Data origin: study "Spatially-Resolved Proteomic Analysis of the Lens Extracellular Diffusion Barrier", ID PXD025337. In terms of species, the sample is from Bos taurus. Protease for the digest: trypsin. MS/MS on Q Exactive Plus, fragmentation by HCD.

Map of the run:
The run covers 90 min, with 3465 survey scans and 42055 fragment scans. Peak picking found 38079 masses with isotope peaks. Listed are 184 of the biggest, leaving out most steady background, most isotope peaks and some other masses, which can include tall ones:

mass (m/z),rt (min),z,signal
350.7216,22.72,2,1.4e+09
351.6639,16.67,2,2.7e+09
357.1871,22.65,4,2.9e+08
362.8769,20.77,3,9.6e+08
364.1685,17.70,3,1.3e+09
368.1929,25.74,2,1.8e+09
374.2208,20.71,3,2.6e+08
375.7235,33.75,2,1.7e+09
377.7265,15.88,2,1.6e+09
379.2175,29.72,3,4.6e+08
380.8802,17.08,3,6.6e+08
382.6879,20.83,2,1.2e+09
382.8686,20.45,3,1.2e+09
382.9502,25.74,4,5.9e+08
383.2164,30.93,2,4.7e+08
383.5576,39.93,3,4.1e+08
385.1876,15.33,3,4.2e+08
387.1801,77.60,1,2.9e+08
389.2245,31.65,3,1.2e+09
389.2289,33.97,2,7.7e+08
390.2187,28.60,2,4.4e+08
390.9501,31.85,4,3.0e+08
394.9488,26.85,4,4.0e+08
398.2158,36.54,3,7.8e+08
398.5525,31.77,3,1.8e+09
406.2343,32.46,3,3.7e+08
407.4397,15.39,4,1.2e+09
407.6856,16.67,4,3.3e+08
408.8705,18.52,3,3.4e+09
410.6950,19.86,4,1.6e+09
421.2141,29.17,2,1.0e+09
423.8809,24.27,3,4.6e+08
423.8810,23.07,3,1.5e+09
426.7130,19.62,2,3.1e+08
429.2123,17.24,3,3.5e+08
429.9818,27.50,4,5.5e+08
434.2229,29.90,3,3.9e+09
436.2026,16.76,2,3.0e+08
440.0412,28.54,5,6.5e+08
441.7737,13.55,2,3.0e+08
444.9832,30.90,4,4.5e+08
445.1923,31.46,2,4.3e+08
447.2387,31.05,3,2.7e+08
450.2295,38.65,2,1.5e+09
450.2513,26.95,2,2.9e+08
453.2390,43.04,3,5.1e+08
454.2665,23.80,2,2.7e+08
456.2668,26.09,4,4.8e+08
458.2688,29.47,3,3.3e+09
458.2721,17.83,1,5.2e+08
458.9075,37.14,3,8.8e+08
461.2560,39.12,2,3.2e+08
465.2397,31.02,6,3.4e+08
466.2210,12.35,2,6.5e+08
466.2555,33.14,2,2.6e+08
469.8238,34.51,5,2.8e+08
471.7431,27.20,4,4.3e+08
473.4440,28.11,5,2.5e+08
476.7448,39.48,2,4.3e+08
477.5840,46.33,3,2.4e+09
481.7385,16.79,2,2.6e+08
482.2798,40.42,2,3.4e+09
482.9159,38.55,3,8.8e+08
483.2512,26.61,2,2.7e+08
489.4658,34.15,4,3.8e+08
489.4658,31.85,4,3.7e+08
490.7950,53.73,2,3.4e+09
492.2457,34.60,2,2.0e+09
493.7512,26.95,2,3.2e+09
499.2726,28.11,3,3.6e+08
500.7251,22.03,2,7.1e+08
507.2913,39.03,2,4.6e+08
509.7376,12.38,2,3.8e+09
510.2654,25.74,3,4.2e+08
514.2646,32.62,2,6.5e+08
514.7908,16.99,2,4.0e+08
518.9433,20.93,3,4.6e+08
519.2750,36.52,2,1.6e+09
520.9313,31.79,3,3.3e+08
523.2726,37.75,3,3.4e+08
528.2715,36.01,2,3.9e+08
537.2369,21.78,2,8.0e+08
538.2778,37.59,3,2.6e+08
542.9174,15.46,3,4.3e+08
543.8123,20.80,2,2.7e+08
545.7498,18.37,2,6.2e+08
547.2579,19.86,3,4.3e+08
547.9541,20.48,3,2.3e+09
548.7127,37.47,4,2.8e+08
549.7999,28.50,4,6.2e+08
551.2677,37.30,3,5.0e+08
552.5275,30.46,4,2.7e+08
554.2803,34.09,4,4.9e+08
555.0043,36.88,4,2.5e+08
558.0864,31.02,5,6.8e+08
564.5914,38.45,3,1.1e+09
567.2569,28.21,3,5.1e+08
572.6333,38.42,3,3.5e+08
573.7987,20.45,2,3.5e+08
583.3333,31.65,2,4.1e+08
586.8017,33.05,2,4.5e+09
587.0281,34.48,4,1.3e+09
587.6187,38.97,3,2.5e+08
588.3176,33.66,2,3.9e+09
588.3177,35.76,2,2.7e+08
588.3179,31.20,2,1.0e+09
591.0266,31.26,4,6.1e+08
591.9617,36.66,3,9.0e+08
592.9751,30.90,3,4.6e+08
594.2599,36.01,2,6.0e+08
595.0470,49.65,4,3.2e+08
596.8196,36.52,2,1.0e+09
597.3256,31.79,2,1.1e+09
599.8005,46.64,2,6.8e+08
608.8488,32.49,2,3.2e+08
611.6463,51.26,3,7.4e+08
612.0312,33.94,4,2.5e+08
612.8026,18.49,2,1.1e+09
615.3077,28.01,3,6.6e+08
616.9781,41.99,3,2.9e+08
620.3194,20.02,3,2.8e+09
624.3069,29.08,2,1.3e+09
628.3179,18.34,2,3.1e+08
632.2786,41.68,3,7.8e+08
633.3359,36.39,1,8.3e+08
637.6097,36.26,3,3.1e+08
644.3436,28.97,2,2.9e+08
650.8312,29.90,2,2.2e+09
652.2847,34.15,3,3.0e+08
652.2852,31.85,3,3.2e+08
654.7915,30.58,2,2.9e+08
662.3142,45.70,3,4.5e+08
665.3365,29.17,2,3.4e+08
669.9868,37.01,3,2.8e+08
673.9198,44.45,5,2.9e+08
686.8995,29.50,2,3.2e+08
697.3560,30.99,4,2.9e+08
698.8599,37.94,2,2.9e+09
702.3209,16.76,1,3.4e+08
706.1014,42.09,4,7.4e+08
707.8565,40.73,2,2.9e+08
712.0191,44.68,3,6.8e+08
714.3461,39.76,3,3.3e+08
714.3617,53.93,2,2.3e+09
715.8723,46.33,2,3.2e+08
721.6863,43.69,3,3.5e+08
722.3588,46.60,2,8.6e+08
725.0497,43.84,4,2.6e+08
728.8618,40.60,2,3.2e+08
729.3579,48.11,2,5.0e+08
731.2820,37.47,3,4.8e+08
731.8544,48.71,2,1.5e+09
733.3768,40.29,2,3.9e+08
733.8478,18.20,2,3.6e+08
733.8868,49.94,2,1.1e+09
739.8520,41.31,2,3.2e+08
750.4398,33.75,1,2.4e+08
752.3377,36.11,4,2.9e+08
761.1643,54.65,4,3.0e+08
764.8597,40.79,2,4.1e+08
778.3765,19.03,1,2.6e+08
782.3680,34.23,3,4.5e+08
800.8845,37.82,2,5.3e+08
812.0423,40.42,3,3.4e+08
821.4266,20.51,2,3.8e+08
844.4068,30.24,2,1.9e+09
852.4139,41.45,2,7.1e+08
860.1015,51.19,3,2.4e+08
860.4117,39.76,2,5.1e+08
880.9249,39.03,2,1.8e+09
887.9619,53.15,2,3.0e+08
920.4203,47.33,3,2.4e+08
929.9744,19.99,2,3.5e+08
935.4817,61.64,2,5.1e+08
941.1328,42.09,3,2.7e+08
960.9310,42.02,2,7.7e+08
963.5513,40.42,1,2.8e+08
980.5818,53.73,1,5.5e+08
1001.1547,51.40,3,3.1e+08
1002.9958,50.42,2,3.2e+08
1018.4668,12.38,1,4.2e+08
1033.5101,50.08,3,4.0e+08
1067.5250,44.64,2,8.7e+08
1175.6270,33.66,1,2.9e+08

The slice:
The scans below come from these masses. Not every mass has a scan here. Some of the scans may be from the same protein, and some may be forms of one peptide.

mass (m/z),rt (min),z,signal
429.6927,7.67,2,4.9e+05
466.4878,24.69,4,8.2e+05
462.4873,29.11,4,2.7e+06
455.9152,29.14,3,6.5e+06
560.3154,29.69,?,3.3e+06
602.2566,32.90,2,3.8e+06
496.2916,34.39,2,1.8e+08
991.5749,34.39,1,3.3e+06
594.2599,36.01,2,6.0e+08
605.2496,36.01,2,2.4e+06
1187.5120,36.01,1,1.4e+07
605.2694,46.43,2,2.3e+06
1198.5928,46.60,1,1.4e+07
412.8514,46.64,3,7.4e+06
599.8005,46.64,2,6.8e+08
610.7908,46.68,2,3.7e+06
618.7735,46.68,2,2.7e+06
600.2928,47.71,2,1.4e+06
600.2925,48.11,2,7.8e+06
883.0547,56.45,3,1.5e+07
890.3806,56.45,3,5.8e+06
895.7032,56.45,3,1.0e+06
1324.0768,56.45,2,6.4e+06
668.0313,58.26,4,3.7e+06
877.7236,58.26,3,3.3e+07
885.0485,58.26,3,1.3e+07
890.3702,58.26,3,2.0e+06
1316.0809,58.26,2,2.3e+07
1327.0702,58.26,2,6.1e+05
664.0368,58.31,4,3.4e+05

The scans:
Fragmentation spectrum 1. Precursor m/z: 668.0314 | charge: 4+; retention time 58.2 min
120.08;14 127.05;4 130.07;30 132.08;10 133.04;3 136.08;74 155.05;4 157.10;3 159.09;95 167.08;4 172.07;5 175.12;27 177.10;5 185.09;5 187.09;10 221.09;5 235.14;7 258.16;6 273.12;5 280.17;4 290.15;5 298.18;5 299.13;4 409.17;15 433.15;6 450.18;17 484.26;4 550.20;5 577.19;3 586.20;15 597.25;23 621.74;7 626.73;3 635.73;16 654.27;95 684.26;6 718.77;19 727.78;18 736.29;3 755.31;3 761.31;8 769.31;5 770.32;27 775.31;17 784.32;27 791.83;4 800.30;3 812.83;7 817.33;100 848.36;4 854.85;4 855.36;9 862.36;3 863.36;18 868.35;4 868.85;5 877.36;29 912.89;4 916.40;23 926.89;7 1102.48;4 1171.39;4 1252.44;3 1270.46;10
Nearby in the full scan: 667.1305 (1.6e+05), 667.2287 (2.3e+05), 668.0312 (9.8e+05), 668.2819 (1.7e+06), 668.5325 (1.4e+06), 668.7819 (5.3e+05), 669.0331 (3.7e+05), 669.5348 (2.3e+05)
Top hit: GNTMEIQEDDVPSLWVYGFC[Carbamidomethyl]DR + a calcium ion in place of two protons (+37.947 Da) (site open)
Est. probability: 90%
Also possible: none
From: Beta-crystallin B1 (CRYBB1, P07318)
Peak annotations:
  120.08 imm(F)
  133.04 imm(C(cam))
  136.08 imm(Y)
  155.05 b2-17
  157.10 int PS-28
  159.09 imm(W)
  167.08 int PS-18
  172.07 b2
  175.12 y1
  185.09 int PS
  221.09 int YG
  273.12 b3
  280.17 int PSL-18
  290.15 y2
  298.18 int PSL
  299.13 y4^2+
  409.17 y6^2+
  433.15 y3-17
  450.18 y3
  484.26 int PSLW
  597.25 y4
  654.27 y5
  800.30 y6-17
  817.33 y6
  916.40 y7
  1102.48 y8
  1171.39 b10
  1252.44 b11-18
  1270.46 b11

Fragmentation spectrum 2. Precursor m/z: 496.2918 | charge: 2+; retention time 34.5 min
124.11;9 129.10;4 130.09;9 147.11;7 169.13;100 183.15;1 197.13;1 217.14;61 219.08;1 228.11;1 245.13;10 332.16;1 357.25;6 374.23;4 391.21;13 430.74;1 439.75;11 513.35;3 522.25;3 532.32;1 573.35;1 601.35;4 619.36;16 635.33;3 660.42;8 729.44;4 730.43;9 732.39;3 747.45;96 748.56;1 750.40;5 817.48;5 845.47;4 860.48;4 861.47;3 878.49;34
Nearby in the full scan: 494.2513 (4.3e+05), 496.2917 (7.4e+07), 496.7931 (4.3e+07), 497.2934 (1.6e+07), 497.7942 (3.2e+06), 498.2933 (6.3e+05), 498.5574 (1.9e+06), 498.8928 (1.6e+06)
Top hit: LMSFRPIK
Est. probability: 99%
Also possible: none
From: Beta-crystallin B1 (CRYBB1, P07318)
Peak annotations:
  129.10 y1-18
  130.09 y1-17
  147.11 y1
  217.14 a2
  219.08 int MS
  245.13 b2
  332.16 b3
  357.25 y3
  374.23 y6^2+
  391.21 int SFR
  430.74 y7-18^2+
  439.75 y7^2+
  513.35 y4
  522.25 int MSFR
  635.33 b5
  660.42 y5
  729.44 y6-18
  730.43 y6-17
  732.39 b6
  747.45 y6
  817.48 a7
  845.47 b7
  860.48 y7-18
  861.47 y7-17
  878.49 y7

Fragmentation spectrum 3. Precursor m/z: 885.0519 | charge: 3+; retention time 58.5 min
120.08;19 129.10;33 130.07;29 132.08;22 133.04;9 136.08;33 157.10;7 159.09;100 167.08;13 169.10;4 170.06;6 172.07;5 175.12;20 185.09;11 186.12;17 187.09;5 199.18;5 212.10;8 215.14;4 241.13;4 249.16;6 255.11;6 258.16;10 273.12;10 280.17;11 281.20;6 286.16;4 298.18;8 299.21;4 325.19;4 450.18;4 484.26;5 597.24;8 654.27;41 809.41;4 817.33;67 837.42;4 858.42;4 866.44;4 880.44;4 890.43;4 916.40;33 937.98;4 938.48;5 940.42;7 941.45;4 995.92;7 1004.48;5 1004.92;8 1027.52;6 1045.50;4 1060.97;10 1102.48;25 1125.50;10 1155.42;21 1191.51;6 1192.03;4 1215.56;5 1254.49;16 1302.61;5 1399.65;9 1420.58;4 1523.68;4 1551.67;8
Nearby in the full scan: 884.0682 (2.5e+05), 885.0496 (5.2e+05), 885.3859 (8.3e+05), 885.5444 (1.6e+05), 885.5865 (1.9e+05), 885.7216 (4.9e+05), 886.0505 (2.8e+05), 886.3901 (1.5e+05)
Compared with scan 1, this peptide measures about 15.96 Da lighter. The peaks in common include scan 1's b3, y1, y3, y4, y5, y6, y7 and y8. Shifted by that mass: scan 1's b10 to 1155.42, b11 to 1254.49.
Top hit: GNTMEIQEDDVPSLWVYGFC[Carbamidomethyl]DR plus a sodium ion in place of a proton (+21.982 Da), site not determined
Est. probability: 90%
Also possible: none
From: Beta-crystallin B1 (CRYBB1, P07318)
Peak annotations:
  120.08 imm(F)
  133.04 imm(C(cam))
  136.08 imm(Y)
  157.10 int PS-28
  159.09 imm(W)
  167.08 int PS-18
  172.07 b2
  175.12 y1
  185.09 int PS
  255.11 b3-18
  258.16 int WV-28
  273.12 b3
  280.17 int PSL-18
  286.16 int WV
  298.18 int PSL
  450.18 y3
  484.26 int PSLW
  597.24 y4
  654.27 y5
  817.33 y6
  916.40 y7
  995.92 y16-17^2+
  1060.97 y17^2+
  1102.48 y8
  1125.50 y18^2+
  1155.42 b10
  1215.56 y9
  1254.49 b11
  1302.61 y10
  1399.65 y11
  1420.58 b13-18
  1523.68 a14
  1551.67 b14

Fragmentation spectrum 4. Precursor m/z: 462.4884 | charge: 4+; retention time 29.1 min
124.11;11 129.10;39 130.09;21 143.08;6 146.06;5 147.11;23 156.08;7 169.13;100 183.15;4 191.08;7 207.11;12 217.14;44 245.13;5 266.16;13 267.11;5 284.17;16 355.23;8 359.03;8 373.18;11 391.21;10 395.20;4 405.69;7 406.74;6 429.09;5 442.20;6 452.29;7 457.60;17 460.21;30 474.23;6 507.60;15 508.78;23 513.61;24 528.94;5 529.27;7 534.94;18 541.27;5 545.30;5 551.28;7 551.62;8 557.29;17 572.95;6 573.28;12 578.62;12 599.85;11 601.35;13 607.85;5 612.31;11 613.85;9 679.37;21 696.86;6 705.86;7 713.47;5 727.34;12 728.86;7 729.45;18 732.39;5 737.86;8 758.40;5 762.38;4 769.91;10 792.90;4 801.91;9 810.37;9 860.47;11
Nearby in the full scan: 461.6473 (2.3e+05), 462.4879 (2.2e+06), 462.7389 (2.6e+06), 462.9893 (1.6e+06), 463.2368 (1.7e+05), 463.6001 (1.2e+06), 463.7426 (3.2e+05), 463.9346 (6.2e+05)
Relative to scan 2, this peptide measures about 855.36 Da heavier. Shared peaks include scan 2's b2, b6 and y1. Shifted by that mass, divided by the ion's charge: scan 2's y6^2+ to 801.91 (y13^2+ here).
Top hit: LMSFRPIKM[Oxidation]DAQEHK
Est. probability: 99%
Also possible: none
From: Beta-crystallin B1 (CRYBB1, P07318)
Peak annotations:
  129.10 y1-18
  130.09 y1-17
  147.11 y1
  207.11 y3^2+
  217.14 a2
  245.13 b2
  266.16 y2-18
  284.17 y2
  391.21 int SFR
  395.20 y3-18
  534.94 y13^3+
  541.27 y4
  578.62 y14^3+
  612.31 y5
  727.34 y6
  732.39 b6
  758.40 y12^2+
  769.91 y13-64^2+
  792.90 y13-18^2+
  801.91 y13^2+
  810.37 y7-64

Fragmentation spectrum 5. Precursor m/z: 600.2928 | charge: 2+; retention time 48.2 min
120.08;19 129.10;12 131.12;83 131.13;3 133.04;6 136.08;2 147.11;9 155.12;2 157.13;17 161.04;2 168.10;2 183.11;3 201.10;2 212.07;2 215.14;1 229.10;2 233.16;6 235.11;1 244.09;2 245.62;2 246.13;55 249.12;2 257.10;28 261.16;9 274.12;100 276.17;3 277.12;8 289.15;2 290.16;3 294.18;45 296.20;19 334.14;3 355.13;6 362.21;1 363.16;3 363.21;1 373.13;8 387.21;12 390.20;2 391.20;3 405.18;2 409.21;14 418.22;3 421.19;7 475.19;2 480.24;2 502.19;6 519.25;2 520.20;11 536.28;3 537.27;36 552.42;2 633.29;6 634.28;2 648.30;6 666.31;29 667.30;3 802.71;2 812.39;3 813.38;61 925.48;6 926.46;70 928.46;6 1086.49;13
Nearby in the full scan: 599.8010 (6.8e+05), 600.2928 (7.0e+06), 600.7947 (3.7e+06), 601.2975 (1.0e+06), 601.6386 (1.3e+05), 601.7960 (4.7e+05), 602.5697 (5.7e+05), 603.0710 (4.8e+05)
Top hit: LC[Carbamidomethyl]LFEGAN[Deamidated]FK
Est. probability: 99%
Also possible: none
From: Beta-crystallin B1 (CRYBB1, P07318)
Peak annotations:
  120.08 imm(F)
  129.10 y1-18
  133.04 imm(C(cam))
  147.11 y1
  233.16 int LF-28
  244.09 int GAN[Deamidated]
  246.13 a2
  249.12 int FE-28
  261.16 int LF
  274.12 b2
  276.17 y2-18
  277.12 int FE
  294.18 y2
  334.14 int FEG
  373.13 int EGAN[Deamidated]
  387.21 b3
  390.20 int LFE
  391.20 y3-18
  405.18 int FEGA
  409.21 y3
  421.19 int C[Carbamidomethyl]LF
  480.24 y4
  537.27 y5
  648.30 y6-18
  666.31 y6
  813.38 y7
  926.46 y8
  1086.49 y9

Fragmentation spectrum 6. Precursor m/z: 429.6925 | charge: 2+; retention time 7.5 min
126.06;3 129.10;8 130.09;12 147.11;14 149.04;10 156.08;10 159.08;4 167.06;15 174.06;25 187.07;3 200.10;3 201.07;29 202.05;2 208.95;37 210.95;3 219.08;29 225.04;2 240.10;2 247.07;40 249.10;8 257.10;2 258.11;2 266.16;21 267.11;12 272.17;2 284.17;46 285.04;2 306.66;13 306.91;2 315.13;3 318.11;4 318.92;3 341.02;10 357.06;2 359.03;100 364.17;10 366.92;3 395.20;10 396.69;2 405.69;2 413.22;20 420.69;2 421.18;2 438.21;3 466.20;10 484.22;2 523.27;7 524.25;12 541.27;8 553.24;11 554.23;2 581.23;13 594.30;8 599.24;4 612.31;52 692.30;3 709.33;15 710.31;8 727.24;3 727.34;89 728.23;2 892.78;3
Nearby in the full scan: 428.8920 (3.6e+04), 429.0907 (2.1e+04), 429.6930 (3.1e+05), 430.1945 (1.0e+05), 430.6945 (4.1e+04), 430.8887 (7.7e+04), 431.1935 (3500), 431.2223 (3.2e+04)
Relative to scan 4, the neutral mass is about 988.55 Da lighter. The peaks in common include that scan's y1, y2, y4, y5 and y6.
Top hit: MDAQEHK
Est. probability: 99%
Also possible: none
From: Beta-crystallin B1 (CRYBB1, P07318)
Peak annotations:
  129.10 y1-18
  130.09 y1-17
  147.11 y1
  159.08 int DA-28
  187.07 int DA
  200.10 int AQ
  219.08 a2
  240.10 int QE-18
  247.07 b2
  249.10 int EH-18
  258.11 int QE
  266.16 y2-18
  267.11 int EH
  284.17 y2
  306.66 y5^2+
  315.13 int DAQ
  318.11 b3
  364.17 y6^2+
  395.20 y3-18
  413.22 y3
  420.69 prec-18^2+
  421.18 prec-17^2+
  466.20 int AQEH
  523.27 y4-18
  524.25 y4-17
  541.27 y4
  594.30 y5-18
  612.31 y5
  709.33 y6-18
  710.31 y6-17
  727.34 y6

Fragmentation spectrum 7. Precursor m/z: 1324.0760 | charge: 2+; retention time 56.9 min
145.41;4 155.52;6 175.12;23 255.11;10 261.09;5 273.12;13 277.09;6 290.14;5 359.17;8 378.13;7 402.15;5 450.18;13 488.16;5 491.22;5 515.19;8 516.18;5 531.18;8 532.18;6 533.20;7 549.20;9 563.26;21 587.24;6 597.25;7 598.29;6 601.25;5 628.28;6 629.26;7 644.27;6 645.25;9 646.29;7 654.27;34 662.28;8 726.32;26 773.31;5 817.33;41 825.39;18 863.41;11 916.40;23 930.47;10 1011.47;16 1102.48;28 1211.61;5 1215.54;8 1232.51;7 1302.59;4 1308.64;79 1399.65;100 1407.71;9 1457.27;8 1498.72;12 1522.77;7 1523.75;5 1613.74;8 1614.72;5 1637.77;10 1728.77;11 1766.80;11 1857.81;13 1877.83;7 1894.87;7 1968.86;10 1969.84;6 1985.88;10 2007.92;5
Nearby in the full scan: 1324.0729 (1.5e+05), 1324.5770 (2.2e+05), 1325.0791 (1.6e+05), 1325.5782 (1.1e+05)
Relative to scan 3, this peptide measures about 6.00 Da lighter. Recurring here: scan 3's y3, y4, y5, y6, y7, y8, y10 and y11.
Top hit: GNTM[Oxidation]EIQEDDVPSLWVYGFC[Carbamidomethyl]DR
Est. probability: 99%
Also possible: none
From: Beta-crystallin B1 (CRYBB1, P07318)
Peak annotations:
  175.12 y1
  255.11 b3-18
  273.12 b3
  277.09 int M[Oxidation]E
  290.14 y2
  378.13 int TM[Oxidation]E
  402.15 b4-18
  450.18 y3
  488.16 int QEDD
  491.22 int TM[Oxidation]EI
  531.18 b5-18
  532.18 b5-17
  549.20 b5
  597.25 y4
  598.29 b6-64
  644.27 b6-18
  645.25 b6-17
  654.27 y5
  662.28 b6
  773.31 b7-17
  817.33 y6
  916.40 y7
  1102.48 y8
  1302.59 y10
  1399.65 y11
  1498.72 y12
  1613.74 y13
  1728.77 y14
  1857.81 y15
  1985.88 y16

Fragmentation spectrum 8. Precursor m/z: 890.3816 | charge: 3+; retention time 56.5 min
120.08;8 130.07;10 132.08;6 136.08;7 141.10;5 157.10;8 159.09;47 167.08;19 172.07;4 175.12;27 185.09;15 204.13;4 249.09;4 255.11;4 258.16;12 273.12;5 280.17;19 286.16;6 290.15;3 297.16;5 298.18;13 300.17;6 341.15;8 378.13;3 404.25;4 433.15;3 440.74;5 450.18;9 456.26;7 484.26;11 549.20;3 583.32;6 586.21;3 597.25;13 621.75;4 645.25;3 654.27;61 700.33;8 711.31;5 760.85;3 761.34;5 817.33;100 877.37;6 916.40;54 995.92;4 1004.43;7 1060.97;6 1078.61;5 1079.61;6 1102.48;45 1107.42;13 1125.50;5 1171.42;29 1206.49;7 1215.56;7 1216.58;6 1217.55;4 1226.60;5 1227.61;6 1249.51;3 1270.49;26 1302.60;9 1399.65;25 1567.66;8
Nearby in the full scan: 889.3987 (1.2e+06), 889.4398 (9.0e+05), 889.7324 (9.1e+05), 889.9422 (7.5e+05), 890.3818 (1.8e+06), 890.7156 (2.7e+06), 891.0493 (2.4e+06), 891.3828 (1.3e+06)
Relative to scan 3, this peptide measures about 15.99 Da heavier. The peaks in common include scan 3's y6, y7, y8, y9, y10, y11, y17^2+ and y18^2+. Shifted by that mass: scan 3's b10 to 1171.42, b11 to 1270.49, b14 to 1567.66.
Top hit: GNTM[Oxidation]EIQEDDVPSLWVYGFC[Carbamidomethyl]DR, carrying a sodium ion in place of a proton (+21.982 Da) at an undetermined site
Est. probability: 90%
Also possible: none
From: Beta-crystallin B1 (CRYBB1, P07318)
Peak annotations:
  120.08 imm(F)
  136.08 imm(Y)
  157.10 int PS-28
  159.09 imm(W)
  167.08 int PS-18
  172.07 b2
  175.12 y1
  185.09 int PS
  249.09 int TM[Oxidation]
  255.11 b3-18
  258.16 int WV-28
  273.12 b3
  280.17 int PSL-18
  286.16 int WV
  290.15 y2
  298.18 int PSL
  300.17 int LW
  378.13 int TM[Oxidation]E
  433.15 y3-17
  450.18 y3
  484.26 int PSLW
  549.20 b5
  583.32 int PSLWV
  597.25 y4
  645.25 b6-17
  654.27 y5
  700.33 y11^2+
  817.33 y6
  916.40 y7
  995.92 y16-17^2+
  1004.43 y16^2+
  1060.97 y17^2+
  1102.48 y8
  1107.42 b10-64
  1125.50 y18^2+
  1171.42 b10
  1206.49 b11-64
  1215.56 y9
  1270.49 b11
  1302.60 y10
  1399.65 y11
  1567.66 b14

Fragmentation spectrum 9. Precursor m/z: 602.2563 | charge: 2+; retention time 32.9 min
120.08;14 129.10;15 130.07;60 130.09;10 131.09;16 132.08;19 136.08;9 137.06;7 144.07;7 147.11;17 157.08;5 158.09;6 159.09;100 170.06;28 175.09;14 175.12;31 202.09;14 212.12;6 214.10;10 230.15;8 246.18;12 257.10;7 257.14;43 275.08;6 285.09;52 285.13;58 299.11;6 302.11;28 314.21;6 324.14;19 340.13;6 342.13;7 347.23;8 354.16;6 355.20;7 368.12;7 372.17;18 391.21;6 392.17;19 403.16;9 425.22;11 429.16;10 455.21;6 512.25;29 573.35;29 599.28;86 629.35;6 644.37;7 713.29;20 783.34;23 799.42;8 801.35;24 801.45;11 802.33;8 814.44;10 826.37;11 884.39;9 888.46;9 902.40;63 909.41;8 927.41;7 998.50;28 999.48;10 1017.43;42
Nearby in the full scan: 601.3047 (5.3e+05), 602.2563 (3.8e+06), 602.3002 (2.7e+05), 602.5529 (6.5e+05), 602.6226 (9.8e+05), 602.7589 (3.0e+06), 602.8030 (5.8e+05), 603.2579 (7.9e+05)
Top hit: WDTW[Oxidation]SSSYR
Est. probability: 90%
Also possible: none
From: Beta-crystallin B1 (CRYBB1, P07318)
Peak annotations:
  136.08 imm(Y)
  158.09 y1-17
  159.09 imm(W)
  175.12 y1
  302.11 b2
  392.17 y6-18^2+
  403.16 b3
  425.22 y3
  512.25 y4
  599.28 y5
  783.34 y6-18
  801.35 y6
  884.39 y7-18
  902.40 y7
  1017.43 y8

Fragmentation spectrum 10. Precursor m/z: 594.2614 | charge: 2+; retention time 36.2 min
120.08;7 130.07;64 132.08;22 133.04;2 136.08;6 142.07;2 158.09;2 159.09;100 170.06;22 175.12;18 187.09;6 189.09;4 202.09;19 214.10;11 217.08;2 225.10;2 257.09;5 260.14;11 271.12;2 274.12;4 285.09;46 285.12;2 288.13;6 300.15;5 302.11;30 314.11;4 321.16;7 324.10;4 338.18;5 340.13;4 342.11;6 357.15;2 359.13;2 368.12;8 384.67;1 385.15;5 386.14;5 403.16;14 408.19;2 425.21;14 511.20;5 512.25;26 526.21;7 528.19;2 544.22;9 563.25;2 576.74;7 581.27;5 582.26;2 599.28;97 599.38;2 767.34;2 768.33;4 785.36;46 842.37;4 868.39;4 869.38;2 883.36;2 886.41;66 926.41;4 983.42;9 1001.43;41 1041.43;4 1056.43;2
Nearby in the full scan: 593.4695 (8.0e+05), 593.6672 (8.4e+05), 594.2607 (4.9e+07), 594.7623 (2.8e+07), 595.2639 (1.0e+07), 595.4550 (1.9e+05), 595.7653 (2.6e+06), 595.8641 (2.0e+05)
Compared with scan 9, this peptide measures about 15.99 Da lighter. The peaks in common include that scan's b2, b3, y1, y3, y4 and y5. Shifted by that mass: that scan's y6 to 785.36, y7 to 886.41, y8 to 1001.43.
Top hit: WDTWSSSYR
Est. probability: 99%
Also possible: none
From: Beta-crystallin B1 (CRYBB1, P07318)
Peak annotations:
  136.08 imm(Y)
  158.09 y1-17
  159.09 imm(W)
  175.12 y1
  189.09 int DT-28
  217.08 int DT
  260.14 int TW-28
  274.12 a2
  288.13 int TW
  302.11 b2
  321.16 y2-17
  338.18 y2
  384.67 y6-17^2+
  385.15 b3-18
  403.16 b3
  408.19 y3-17
  425.21 y3
  512.25 y4
  581.27 y5-18
  582.26 y5-17
  599.28 y5
  767.34 y6-18
  768.33 y6-17
  785.36 y6
  868.39 y7-18
  869.38 y7-17
  886.41 y7
  983.42 y8-18
  1001.43 y8

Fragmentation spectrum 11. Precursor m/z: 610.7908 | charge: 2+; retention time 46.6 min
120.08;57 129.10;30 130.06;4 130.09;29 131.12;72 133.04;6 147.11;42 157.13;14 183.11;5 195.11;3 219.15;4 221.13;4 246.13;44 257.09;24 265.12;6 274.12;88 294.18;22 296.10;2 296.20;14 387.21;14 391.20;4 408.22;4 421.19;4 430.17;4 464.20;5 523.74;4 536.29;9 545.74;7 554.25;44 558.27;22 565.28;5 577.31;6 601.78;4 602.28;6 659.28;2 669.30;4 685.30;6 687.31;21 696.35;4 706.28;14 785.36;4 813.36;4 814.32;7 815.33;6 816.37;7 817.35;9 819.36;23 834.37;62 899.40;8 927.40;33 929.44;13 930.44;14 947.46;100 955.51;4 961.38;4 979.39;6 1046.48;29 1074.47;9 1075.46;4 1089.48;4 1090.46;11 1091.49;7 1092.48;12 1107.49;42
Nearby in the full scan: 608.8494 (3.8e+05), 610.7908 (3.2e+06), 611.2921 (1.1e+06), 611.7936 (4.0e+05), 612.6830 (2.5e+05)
Compared with scan 5, this peptide measures about 21.00 Da heavier. Shared peaks include scan 5's b2, b3, y1 and y2. Shifted by that mass: that scan's y6 to 687.31, y7 to 834.37, y8 to 947.46, y9 to 1107.49.
Top hit: LC[Carbamidomethyl]LFEGANFK with a sodium ion in place of a proton (+21.982 Da) (unlocalised)
Est. probability: 90%
Also possible: none
From: Beta-crystallin B1 (CRYBB1, P07318)
Peak annotations:
  120.08 imm(F)
  129.10 y1-18
  130.09 y1-17
  133.04 imm(C(cam))
  147.11 y1
  246.13 a2
  274.12 b2
  294.18 y2
  387.21 b3
  391.20 y3-17
  408.22 y3
  421.19 int C[Carbamidomethyl]LF
  536.29 y5
  545.74 y9-17^2+
  554.25 y9^2+
  601.78 prec-18^2+
  602.28 prec-17^2+
  669.30 y6-18
  685.30 b5
  687.31 y6
  785.36 a7
  813.36 b7
  816.37 y7-18
  817.35 y7-17
  834.37 y7
  927.40 b8
  929.44 y8-18
  930.44 y8-17
  947.46 y8
  1046.48 a9
  1074.47 b9
  1089.48 y9-18
  1090.46 y9-17
  1107.49 y9

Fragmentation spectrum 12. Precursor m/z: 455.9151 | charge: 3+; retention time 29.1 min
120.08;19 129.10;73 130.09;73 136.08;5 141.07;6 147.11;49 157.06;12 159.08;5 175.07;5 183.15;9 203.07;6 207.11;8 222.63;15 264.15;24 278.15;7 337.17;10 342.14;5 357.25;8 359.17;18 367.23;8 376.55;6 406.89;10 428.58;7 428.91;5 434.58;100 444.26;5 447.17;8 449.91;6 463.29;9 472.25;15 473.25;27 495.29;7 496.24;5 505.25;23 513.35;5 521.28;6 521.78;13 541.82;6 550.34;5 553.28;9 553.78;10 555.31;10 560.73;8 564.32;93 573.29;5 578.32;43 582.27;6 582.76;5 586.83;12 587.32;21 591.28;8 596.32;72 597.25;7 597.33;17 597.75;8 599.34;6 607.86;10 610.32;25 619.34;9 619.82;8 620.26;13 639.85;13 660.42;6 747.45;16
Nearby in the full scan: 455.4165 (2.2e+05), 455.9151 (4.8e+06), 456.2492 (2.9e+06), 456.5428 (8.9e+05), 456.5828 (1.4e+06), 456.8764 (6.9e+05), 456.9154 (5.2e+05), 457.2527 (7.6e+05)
Against scan 2, the neutral mass is about 374.15 Da heavier. Recurring here: scan 2's y1, y3, y4, y5 and y6.
Top hit: SDRLM[Oxidation]SFRPIK
Est. probability: 99%
Also possible: none
From: Beta-crystallin B1 (CRYBB1, P07318)
Peak annotations:
  120.08 imm(F)
  129.10 y1-18
  130.09 y1-17
  147.11 y1
  175.07 a2
  203.07 b2
  342.14 b3-17
  357.25 y3
  359.17 b3
  434.58 prec-64^3+
  444.26 a4
  449.91 prec-18^3+
  472.25 b4
  495.29 y8-18^2+
  496.24 b8-18^2+
  505.25 b8^2+
  513.35 y4
  553.78 b9^2+
  607.86 y10-64^2+
  610.32 b10^2+
  639.85 y10^2+
  660.42 y5
  747.45 y6

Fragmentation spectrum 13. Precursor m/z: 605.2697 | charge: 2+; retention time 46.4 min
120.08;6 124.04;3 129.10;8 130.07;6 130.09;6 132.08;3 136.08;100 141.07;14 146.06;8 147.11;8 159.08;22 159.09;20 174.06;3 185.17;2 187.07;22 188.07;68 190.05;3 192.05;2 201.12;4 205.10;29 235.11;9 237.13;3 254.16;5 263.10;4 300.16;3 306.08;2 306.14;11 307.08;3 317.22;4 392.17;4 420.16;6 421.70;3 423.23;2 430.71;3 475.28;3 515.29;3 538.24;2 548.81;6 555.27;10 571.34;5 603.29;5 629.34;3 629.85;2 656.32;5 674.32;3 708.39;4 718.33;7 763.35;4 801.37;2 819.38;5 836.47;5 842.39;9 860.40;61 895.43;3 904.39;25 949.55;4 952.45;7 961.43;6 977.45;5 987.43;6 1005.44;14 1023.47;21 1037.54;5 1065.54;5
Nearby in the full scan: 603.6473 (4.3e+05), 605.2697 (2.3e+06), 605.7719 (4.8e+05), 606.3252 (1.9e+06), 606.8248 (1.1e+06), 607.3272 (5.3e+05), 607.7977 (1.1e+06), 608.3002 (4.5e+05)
Top hit: GEYPRWDTW
Est. probability: 99%
Also possible: none
From: Beta-crystallin B1 (CRYBB1, P07318)
Peak annotations:
  136.08 imm(Y)
  159.08 a2
  159.09 imm(W)
  187.07 b2
  205.10 y1
  254.16 int PR
  306.14 y2
  421.70 y6-18^2+
  430.71 y6^2+
  555.27 int PRWD
  603.29 b5
  656.32 int PRWDT
  763.35 y5
  842.39 y6-18
  860.40 y6
  904.39 b7
  977.45 a8
  987.43 b8-18
  1005.44 b8
  1023.47 y7

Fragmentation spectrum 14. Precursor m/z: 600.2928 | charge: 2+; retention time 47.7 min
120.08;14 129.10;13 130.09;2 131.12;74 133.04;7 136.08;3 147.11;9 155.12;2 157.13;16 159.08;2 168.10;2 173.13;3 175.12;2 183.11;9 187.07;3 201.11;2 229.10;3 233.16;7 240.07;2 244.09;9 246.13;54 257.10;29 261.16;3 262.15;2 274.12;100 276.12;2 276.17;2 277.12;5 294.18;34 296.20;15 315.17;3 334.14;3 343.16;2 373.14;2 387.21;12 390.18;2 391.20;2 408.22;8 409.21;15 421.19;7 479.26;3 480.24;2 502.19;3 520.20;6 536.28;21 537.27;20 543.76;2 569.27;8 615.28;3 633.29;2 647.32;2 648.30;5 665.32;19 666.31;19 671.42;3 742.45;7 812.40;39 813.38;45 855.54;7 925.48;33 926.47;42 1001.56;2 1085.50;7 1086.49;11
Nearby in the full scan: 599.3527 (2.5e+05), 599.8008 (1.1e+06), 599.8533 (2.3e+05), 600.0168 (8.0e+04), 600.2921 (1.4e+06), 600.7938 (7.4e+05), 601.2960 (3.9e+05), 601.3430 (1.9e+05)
Same precursor as scan 5 and at about the same time. The peaks in common include scan 5's y2, y3, y4, y5, y6, y7, y8 and y9.
Top hit: LC[Carbamidomethyl]LFEGAN[Deamidated]FK
Est. probability: 75%
Also possible: none
From: Beta-crystallin B1 (CRYBB1, P07318), if the peptide is right
Peak annotations:
  120.08 imm(F)
  129.10 y1-18
  130.09 y1-17
  133.04 imm(C(cam))
  147.11 y1
  159.08 int EG-28
  187.07 int EG
  233.16 int LF-28
  244.09 int GAN[Deamidated]
  246.13 a2
  261.16 int LF
  274.12 b2
  276.17 y2-18
  277.12 int FE
  294.18 y2
  334.14 int FEG
  373.14 int EGAN[Deamidated]
  387.21 b3
  391.20 y3-18
  409.21 y3
  421.19 int C[Carbamidomethyl]LF
  480.24 y4
  537.27 y5
  543.76 y9^2+
  648.30 y6-18
  666.31 y6
  813.38 y7
  926.47 y8
  1086.49 y9

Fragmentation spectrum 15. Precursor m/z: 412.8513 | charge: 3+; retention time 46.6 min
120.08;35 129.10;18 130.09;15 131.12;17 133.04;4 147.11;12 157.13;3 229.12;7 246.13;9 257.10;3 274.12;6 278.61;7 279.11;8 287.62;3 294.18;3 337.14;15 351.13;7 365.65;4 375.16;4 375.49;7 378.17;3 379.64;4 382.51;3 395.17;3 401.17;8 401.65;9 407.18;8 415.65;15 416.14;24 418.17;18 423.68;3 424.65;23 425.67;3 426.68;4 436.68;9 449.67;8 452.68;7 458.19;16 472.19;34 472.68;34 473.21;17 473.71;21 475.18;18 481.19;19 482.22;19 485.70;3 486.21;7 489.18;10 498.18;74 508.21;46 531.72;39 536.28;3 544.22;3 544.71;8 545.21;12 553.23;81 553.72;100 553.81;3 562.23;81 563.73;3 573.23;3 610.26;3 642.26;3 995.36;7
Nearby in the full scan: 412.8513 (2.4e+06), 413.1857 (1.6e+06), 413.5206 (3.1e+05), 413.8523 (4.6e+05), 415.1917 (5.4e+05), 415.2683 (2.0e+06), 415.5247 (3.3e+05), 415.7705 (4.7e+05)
Relative to scan 11, the neutral mass is about 15.97 Da heavier. Recurring here: that scan's b2, y1, y2 and y5. Moved by the same mass, divided by the ion's charge: that scan's y9^2+ to 562.23.
Top hit: LC[Carbamidomethyl]LFEGANFK plus a calcium ion in place of two protons (+37.947 Da), site not determined
Est. probability: 90%
Also possible: none
From: Beta-crystallin B1 (CRYBB1, P07318)
Peak annotations:
  120.08 imm(F)
  129.10 y1-18
  130.09 y1-17
  133.04 imm(C(cam))
  147.11 y1
  246.13 a2
  274.12 b2
  294.18 y2
  375.16 y9^3+
  407.18 prec-17^3+
  425.67 y7^2+
  473.21 y8-18^2+
  473.71 y8-17^2+
  482.22 y8^2+
  536.28 y5
  553.23 y9-18^2+
  553.72 y9-17^2+
  562.23 y9^2+

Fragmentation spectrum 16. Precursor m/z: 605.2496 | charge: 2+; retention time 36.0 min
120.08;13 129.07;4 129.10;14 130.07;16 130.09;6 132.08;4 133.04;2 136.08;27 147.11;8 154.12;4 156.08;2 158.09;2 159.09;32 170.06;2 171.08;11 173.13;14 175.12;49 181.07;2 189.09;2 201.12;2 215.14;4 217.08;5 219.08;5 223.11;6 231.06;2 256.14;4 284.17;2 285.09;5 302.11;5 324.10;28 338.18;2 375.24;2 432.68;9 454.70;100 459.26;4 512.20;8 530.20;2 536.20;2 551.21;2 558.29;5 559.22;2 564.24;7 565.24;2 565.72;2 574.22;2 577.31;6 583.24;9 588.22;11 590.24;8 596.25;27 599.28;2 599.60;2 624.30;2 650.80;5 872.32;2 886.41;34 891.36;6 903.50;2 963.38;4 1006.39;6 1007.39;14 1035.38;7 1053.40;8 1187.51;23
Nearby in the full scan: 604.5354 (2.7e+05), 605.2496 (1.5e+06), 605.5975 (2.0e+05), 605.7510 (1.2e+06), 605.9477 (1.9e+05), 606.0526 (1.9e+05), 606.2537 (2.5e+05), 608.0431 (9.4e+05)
Against scan 10, the neutral mass is about 21.98 Da heavier. Recurring here: scan 10's y1, y2, y5 and y7. Shifted by that mass: that scan's b2 to 324.10.
Top hit: WDTWSSSYR with a sodium ion in place of a proton (+21.982 Da); the site is not settled
Est. probability: 90%
Also possible: none
From: Beta-crystallin B1 (CRYBB1, P07318)
Peak annotations:
  136.08 imm(Y)
  158.09 y1-17
  159.09 imm(W)
  175.12 y1
  324.10 b2
  338.18 y2
  512.20 y8^2+
  596.25 prec-18^2+
  599.28 y5
  872.32 b7
  886.41 y7
  1006.39 y8-17
  1007.39 a8
  1035.38 b8

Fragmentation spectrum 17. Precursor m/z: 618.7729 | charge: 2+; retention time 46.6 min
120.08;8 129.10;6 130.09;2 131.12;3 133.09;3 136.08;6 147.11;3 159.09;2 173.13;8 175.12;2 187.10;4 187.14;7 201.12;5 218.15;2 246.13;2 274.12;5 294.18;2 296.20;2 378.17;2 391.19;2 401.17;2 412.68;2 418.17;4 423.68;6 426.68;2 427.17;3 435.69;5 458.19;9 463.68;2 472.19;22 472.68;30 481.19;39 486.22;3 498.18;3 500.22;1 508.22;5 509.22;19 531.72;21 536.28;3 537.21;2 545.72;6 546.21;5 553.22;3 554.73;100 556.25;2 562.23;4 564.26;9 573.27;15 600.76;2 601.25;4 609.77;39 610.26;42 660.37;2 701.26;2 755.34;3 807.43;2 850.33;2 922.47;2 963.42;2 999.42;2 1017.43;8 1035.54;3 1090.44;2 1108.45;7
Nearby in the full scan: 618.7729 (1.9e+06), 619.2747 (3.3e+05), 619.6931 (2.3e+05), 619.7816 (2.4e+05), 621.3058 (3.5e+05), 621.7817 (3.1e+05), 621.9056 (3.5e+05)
The same neutral mass as scan 15, at another charge and at about the same time. The peaks in common include that scan's b2, y1, y2, y5 and y9^2+.
Top hit: LC[Carbamidomethyl]LFEGANFK + a calcium ion in place of two protons (+37.947 Da) (site open)
Est. probability: 65%
Also possible: none
From: Beta-crystallin B1 (CRYBB1, P07318), if the peptide is right
Peak annotations:
  120.08 imm(F)
  129.10 y1-18
  130.09 y1-17
  147.11 y1
  246.13 a2
  274.12 b2
  294.18 y2
  391.19 y3-17
  536.28 y5
  553.22 y9-18^2+
  562.23 y9^2+
  609.77 prec-18^2+
  610.26 prec-17^2+
  701.26 b5
  850.33 y7
  963.42 y8
  1090.44 b9

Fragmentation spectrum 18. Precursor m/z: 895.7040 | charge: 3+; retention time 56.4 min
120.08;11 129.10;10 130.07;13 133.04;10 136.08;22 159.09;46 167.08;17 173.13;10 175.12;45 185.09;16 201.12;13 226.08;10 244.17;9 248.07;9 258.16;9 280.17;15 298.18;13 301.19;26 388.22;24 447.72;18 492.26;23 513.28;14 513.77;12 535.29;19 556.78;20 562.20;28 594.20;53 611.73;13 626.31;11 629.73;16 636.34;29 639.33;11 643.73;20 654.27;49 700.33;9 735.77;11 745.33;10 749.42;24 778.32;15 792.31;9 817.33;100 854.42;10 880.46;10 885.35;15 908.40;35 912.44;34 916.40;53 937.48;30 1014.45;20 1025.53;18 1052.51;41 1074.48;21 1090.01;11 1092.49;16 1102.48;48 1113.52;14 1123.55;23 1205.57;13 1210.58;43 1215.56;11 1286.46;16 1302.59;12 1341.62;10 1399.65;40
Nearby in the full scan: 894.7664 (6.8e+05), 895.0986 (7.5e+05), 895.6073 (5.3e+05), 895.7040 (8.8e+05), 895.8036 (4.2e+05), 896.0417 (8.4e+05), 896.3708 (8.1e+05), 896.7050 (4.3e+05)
Top hit: GNTM[Oxidation]EIQEDDVPSLWVYGFC[Carbamidomethyl]DR and a calcium ion in place of two protons (+37.947 Da), position not fixed by the fragments
Est. probability: 40%
Also possible: none
From: Beta-crystallin B1 (CRYBB1, P07318), if the peptide is right
Peak annotations:
  120.08 imm(F)
  133.04 imm(C(cam))
  136.08 imm(Y)
  159.09 imm(W)
  175.12 y1
  280.17 int PSL-18
  298.18 int PSL
  654.27 y5
  700.33 y11^2+
  817.33 y6
  916.40 y7
  1102.48 y8
  1215.56 y9
  1286.46 b11
  1302.59 y10
  1399.65 y11

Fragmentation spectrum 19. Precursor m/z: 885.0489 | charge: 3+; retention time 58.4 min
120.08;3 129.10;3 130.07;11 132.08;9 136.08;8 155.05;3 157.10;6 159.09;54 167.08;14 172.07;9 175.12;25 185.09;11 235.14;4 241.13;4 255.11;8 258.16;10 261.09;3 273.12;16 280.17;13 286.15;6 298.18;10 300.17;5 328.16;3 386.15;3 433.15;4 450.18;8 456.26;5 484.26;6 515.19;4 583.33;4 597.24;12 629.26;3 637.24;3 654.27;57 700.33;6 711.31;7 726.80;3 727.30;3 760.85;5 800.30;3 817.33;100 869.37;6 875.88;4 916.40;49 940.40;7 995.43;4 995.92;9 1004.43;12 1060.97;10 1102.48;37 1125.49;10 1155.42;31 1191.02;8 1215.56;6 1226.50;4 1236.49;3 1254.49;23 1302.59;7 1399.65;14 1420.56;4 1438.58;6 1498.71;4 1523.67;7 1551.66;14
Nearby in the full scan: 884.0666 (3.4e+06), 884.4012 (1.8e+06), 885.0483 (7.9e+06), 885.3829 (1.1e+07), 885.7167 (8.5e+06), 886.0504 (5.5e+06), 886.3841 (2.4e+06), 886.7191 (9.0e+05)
Same precursor as scan 3 and at about the same time. A modification may sit on another residue here, which would move the fragments between the two sites. The peaks in common include that scan's y6, y7, y8, y9, y10, y11, y17^2+ and y18^2+.
Top hit: GNTMEIQEDDVPSLWVYGFC[Carbamidomethyl]DR with a sodium ion in place of a proton (+21.982 Da); the site is not settled
Est. probability: 90%
Also possible: none
From: Beta-crystallin B1 (CRYBB1, P07318)
Peak annotations:
  120.08 imm(F)
  136.08 imm(Y)
  155.05 b2-17
  157.10 int PS-28
  159.09 imm(W)
  167.08 int PS-18
  172.07 b2
  175.12 y1
  185.09 int PS
  255.11 b3-18
  258.16 int WV-28
  261.09 int ME
  273.12 b3
  280.17 int PSL-18
  286.15 int WV
  298.18 int PSL
  300.17 int LW
  386.15 b4-18
  433.15 y3-17
  450.18 y3
  484.26 int PSLW
  515.19 b5-18
  583.33 int PSLWV
  597.24 y4
  629.26 b6-17
  637.24 y5-17
  654.27 y5
  700.33 y11^2+
  800.30 y6-17
  817.33 y6
  875.88 y14^2+
  916.40 y7
  940.40 y15^2+
  995.43 y16-18^2+
  995.92 y16-17^2+
  1004.43 y16^2+
  1060.97 y17^2+
  1102.48 y8
  1125.49 y18^2+
  1155.42 b10
  1191.02 y19^2+
  1215.56 y9
  1226.50 a11
  1236.49 b11-18
  1254.49 b11
  1302.59 y10
  1399.65 y11
  1420.56 b13-18
  1438.58 b13
  1498.71 y12
  1523.67 a14
  1551.66 b14

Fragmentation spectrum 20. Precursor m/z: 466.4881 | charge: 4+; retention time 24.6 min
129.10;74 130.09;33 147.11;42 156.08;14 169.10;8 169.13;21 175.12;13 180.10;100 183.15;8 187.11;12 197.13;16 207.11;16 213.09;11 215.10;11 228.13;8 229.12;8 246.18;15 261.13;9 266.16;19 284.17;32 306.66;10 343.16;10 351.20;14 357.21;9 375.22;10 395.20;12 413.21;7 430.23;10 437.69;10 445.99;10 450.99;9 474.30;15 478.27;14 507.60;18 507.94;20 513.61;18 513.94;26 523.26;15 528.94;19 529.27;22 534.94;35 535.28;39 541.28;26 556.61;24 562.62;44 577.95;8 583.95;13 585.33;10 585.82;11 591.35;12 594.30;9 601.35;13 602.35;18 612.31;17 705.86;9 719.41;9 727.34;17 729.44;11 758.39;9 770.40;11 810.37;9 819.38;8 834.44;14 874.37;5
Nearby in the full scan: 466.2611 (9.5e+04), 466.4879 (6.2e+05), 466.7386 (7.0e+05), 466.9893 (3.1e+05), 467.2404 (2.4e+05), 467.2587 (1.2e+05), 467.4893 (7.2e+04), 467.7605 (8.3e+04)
Compared with scan 4, this peptide measures about 16.00 Da heavier. The peaks in common include that scan's y1, y2, y3^2+, y5, y6, y12^2+ and y13^3+. Moved by the same mass, divided by the ion's charge: scan 4's b2 to 261.13, y14^3+ to 583.95.
Top hit: LM[Oxidation]SFRPIKM[Oxidation]DAQEHK
Est. probability: 99%
Also possible: none
From: Beta-crystallin B1 (CRYBB1, P07318)
Peak annotations:
  129.10 y1-18
  130.09 y1-17
  147.11 y1
  197.13 b2-64
  207.11 y3^2+
  261.13 b2
  266.16 y2-18
  284.17 y2
  306.66 y5^2+
  395.20 y3-18
  413.21 y3
  437.69 y7^2+
  523.26 y4-18
  534.94 y13^3+
  535.28 y13^3+ isotope
  583.95 y14^3+
  594.30 y5-18
  612.31 y5
  727.34 y6
  758.39 y12^2+
  810.37 y7-64
  874.37 y7

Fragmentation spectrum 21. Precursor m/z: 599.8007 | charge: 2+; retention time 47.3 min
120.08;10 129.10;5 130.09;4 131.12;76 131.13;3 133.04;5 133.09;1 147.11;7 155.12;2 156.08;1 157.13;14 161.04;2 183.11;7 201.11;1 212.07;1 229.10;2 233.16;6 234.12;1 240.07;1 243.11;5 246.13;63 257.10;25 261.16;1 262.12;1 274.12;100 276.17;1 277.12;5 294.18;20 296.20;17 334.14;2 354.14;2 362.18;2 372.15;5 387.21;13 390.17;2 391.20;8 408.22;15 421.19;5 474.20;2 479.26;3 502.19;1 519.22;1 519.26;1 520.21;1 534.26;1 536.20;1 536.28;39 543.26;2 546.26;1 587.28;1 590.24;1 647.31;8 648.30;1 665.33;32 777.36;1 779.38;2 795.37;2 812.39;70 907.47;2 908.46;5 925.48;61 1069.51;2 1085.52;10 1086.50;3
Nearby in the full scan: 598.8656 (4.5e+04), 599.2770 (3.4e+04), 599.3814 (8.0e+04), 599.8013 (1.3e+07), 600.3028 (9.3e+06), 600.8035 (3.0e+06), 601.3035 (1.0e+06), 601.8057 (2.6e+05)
Against scan 5, this peptide measures about 0.98 Da lighter. The peaks in common include scan 5's b2, b3, y1 and y2. Moved by the same mass: scan 5's y3 to 408.22, y4 to 479.26, y5 to 536.28, y6 to 665.33, y7 to 812.39.
Top hit: LC[Carbamidomethyl]LFEGANFK
Est. probability: 99%
Also possible: none
From: Beta-crystallin B1 (CRYBB1, P07318)
Peak annotations:
  120.08 imm(F)
  129.10 y1-18
  130.09 y1-17
  133.04 imm(C(cam))
  147.11 y1
  233.16 int LF-28
  234.12 int NF-28
  243.11 int GAN
  246.13 a2
  261.16 int LF
  262.12 int NF
  274.12 b2
  276.17 y2-18
  277.12 int FE
  294.18 y2
  334.14 int FEG
  372.15 int EGAN
  387.21 b3
  391.20 y3-17
  408.22 y3
  421.19 int C[Carbamidomethyl]LF
  479.26 y4
  519.26 y5-17
  536.28 y5
  543.26 y9^2+
  647.31 y6-18
  648.30 y6-17
  665.33 y6
  795.37 y7-17
  812.39 y7
  907.47 y8-18
  908.46 y8-17
  925.48 y8

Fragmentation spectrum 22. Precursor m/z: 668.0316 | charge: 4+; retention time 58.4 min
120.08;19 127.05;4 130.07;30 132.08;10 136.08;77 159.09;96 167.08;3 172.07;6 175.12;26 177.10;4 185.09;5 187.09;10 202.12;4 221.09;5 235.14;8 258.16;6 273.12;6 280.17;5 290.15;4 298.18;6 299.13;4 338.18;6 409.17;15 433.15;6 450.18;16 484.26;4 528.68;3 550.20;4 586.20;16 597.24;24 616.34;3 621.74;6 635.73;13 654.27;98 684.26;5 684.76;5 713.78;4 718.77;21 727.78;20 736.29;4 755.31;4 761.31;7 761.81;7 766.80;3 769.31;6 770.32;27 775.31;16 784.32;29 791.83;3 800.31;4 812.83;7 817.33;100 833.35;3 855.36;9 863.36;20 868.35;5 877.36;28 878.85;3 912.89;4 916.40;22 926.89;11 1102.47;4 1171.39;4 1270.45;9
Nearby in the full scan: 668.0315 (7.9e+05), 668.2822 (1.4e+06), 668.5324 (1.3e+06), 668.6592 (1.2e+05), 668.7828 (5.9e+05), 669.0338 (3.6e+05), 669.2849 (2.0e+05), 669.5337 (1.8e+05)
The same precursor as scan 1 and at about the same time. A modification may sit on another residue here, which would move the fragments between the two sites. The peaks in common include that scan's y2, y3, y4, y4^2+, y5, y6, y6^2+ and y7.
Top hit: GNTMEIQEDDVPSLWVYGFC[Carbamidomethyl]DR + a potassium ion in place of a proton (+37.956 Da) (site open)
Est. probability: 90%
Also possible: none
From: Beta-crystallin B1 (CRYBB1, P07318)
Peak annotations:
  120.08 imm(F)
  136.08 imm(Y)
  159.09 imm(W)
  167.08 int PS-18
  172.07 b2
  175.12 y1
  185.09 int PS
  221.09 int YG
  273.12 b3
  280.17 int PSL-18
  290.15 y2
  298.18 int PSL
  299.13 y4^2+
  409.17 y6^2+
  433.15 y3-17
  450.18 y3
  484.26 int PSLW
  597.24 y4
  654.27 y5
  800.31 y6-17
  817.33 y6
  916.40 y7
  1171.39 b10
  1270.45 b11

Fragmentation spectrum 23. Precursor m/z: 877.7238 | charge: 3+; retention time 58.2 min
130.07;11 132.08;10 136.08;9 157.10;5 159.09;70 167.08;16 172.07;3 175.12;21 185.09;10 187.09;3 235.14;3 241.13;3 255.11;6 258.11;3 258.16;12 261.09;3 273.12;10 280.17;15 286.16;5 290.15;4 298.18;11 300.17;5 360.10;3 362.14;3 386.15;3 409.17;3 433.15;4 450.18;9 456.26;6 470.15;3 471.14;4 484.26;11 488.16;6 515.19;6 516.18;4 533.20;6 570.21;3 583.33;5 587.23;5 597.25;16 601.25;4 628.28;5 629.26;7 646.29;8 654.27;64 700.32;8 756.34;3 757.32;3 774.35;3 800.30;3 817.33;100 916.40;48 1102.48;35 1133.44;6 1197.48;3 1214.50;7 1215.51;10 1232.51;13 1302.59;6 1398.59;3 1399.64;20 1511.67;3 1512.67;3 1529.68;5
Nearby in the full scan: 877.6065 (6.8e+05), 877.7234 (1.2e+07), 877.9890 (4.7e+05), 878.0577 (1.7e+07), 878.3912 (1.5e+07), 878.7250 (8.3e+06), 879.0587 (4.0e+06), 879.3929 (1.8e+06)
Compared with scan 7, this peptide measures about 15.99 Da lighter. The peaks in common include that scan's y3, y4, y5, y6, y7, y8, y10 and y11. Moved by the same mass: scan 7's b5 to 533.20, b6 to 646.29.
Top hit: GNTMEIQEDDVPSLWVYGFC[Carbamidomethyl]DR
Est. probability: 99%
Also possible: none
From: Beta-crystallin B1 (CRYBB1, P07318)
Peak annotations:
  136.08 imm(Y)
  157.10 int PS-28
  159.09 imm(W)
  167.08 int PS-18
  172.07 b2
  175.12 y1
  185.09 int PS
  255.11 b3-18
  258.11 int QE
  258.16 int WV-28
  261.09 int ME
  273.12 b3
  280.17 int PSL-18
  286.16 int WV
  290.15 y2
  298.18 int PSL
  300.17 int LW
  360.10 int EDD
  362.14 int TME
  386.15 b4-18
  409.17 y6^2+
  433.15 y3-17
  450.18 y3
  484.26 int PSLW
  488.16 int QEDD
  515.19 b5-18
  516.18 b5-17
  533.20 b5
  583.33 int PSLWV
  597.25 y4
  628.28 b6-18
  629.26 b6-17
  646.29 b6
  654.27 y5
  700.32 y11^2+
  756.34 b7-18
  757.32 b7-17
  774.35 b7
  800.30 y6-17
  817.33 y6
  916.40 y7
  1102.48 y8
  1133.44 b10
  1214.50 b11-18
  1232.51 b11
  1302.59 y10
  1398.59 b13-18
  1399.64 y11
  1511.67 b14-18
  1512.67 b14-17
  1529.68 b14

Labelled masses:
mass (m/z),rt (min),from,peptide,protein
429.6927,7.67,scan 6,MDAQEHK,CRYBB1
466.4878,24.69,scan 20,LM[Oxidation]SFRPIKM[Oxidation]DAQEHK,CRYBB1
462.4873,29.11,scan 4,LMSFRPIKM[Oxidation]DAQEHK,CRYBB1
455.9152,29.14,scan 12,SDRLM[Oxidation]SFRPIK,CRYBB1
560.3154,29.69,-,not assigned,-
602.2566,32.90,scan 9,WDTW[Oxidation]SSSYR,CRYBB1
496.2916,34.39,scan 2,LMSFRPIK,CRYBB1
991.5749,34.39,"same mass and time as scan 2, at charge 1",LMSFRPIK,CRYBB1
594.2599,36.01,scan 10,WDTWSSSYR,CRYBB1
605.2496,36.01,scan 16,"WDTWSSSYR, carrying a sodium ion in place of a proton (+21.982 Da) at an undetermined site",CRYBB1
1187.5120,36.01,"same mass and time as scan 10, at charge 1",WDTWSSSYR,CRYBB1
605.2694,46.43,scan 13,GEYPRWDTW,CRYBB1
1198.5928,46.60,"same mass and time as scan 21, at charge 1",LC[Carbamidomethyl]LFEGANFK,CRYBB1
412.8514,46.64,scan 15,LC[Carbamidomethyl]LFEGANFK + a calcium ion in place of two protons (+37.947 Da) (site open),CRYBB1
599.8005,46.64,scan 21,LC[Carbamidomethyl]LFEGANFK,CRYBB1
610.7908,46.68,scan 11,LC[Carbamidomethyl]LFEGANFK with a sodium ion in place of a proton (+21.982 Da); the site is not settled,CRYBB1
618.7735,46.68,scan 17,"LC[Carbamidomethyl]LFEGANFK plus a calcium ion in place of two protons (+37.947 Da), site not determined (uncertain)","CRYBB1, if the peptide is right"
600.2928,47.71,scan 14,LC[Carbamidomethyl]LFEGAN[Deamidated]FK (uncertain),"CRYBB1, if the peptide is right"
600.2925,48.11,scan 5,LC[Carbamidomethyl]LFEGAN[Deamidated]FK,CRYBB1
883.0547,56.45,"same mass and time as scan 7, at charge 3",GNTM[Oxidation]EIQEDDVPSLWVYGFC[Carbamidomethyl]DR,CRYBB1
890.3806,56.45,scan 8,"GNTM[Oxidation]EIQEDDVPSLWVYGFC[Carbamidomethyl]DR and a sodium ion in place of a proton (+21.982 Da), position not fixed by the fragments",CRYBB1
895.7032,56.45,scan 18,"GNTM[Oxidation]EIQEDDVPSLWVYGFC[Carbamidomethyl]DR, carrying a calcium ion in place of two protons (+37.947 Da) at an undetermined site (only a guess)","CRYBB1, if the peptide is right"
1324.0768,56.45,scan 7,GNTM[Oxidation]EIQEDDVPSLWVYGFC[Carbamidomethyl]DR,CRYBB1
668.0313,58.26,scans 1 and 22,"GNTMEIQEDDVPSLWVYGFC[Carbamidomethyl]DR and a calcium ion in place of two protons (+37.947 Da), position not fixed by the fragments",CRYBB1
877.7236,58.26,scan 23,GNTMEIQEDDVPSLWVYGFC[Carbamidomethyl]DR,CRYBB1
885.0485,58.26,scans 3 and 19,"GNTMEIQEDDVPSLWVYGFC[Carbamidomethyl]DR and a sodium ion in place of a proton (+21.982 Da), position not fixed by the fragments",CRYBB1
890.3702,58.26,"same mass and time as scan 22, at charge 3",GNTMEIQEDDVPSLWVYGFC[Carbamidomethyl]DR + a potassium ion in place of a proton (+37.956 Da) (site open),CRYBB1
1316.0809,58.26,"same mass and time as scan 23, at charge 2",GNTMEIQEDDVPSLWVYGFC[Carbamidomethyl]DR,CRYBB1
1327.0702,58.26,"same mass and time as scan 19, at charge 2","GNTMEIQEDDVPSLWVYGFC[Carbamidomethyl]DR, carrying a sodium ion in place of a proton (+21.982 Da) at an undetermined site",CRYBB1
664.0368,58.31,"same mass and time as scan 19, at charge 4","GNTMEIQEDDVPSLWVYGFC[Carbamidomethyl]DR plus a sodium ion in place of a proton (+21.982 Da), site not determined",CRYBB1

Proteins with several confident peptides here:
- Scans 1, 2, 3, 4, 5, 6, 7, 8, 9, 10, 11, 12, 13, 15, 16, 19, 20, 21, 22 and 23: 8 peptides of Beta-crystallin B1 (CRYBB1, P07318). These scans cover residues 120-183 of its 253 residues. Scans 14, 17 and 18 may belong here too.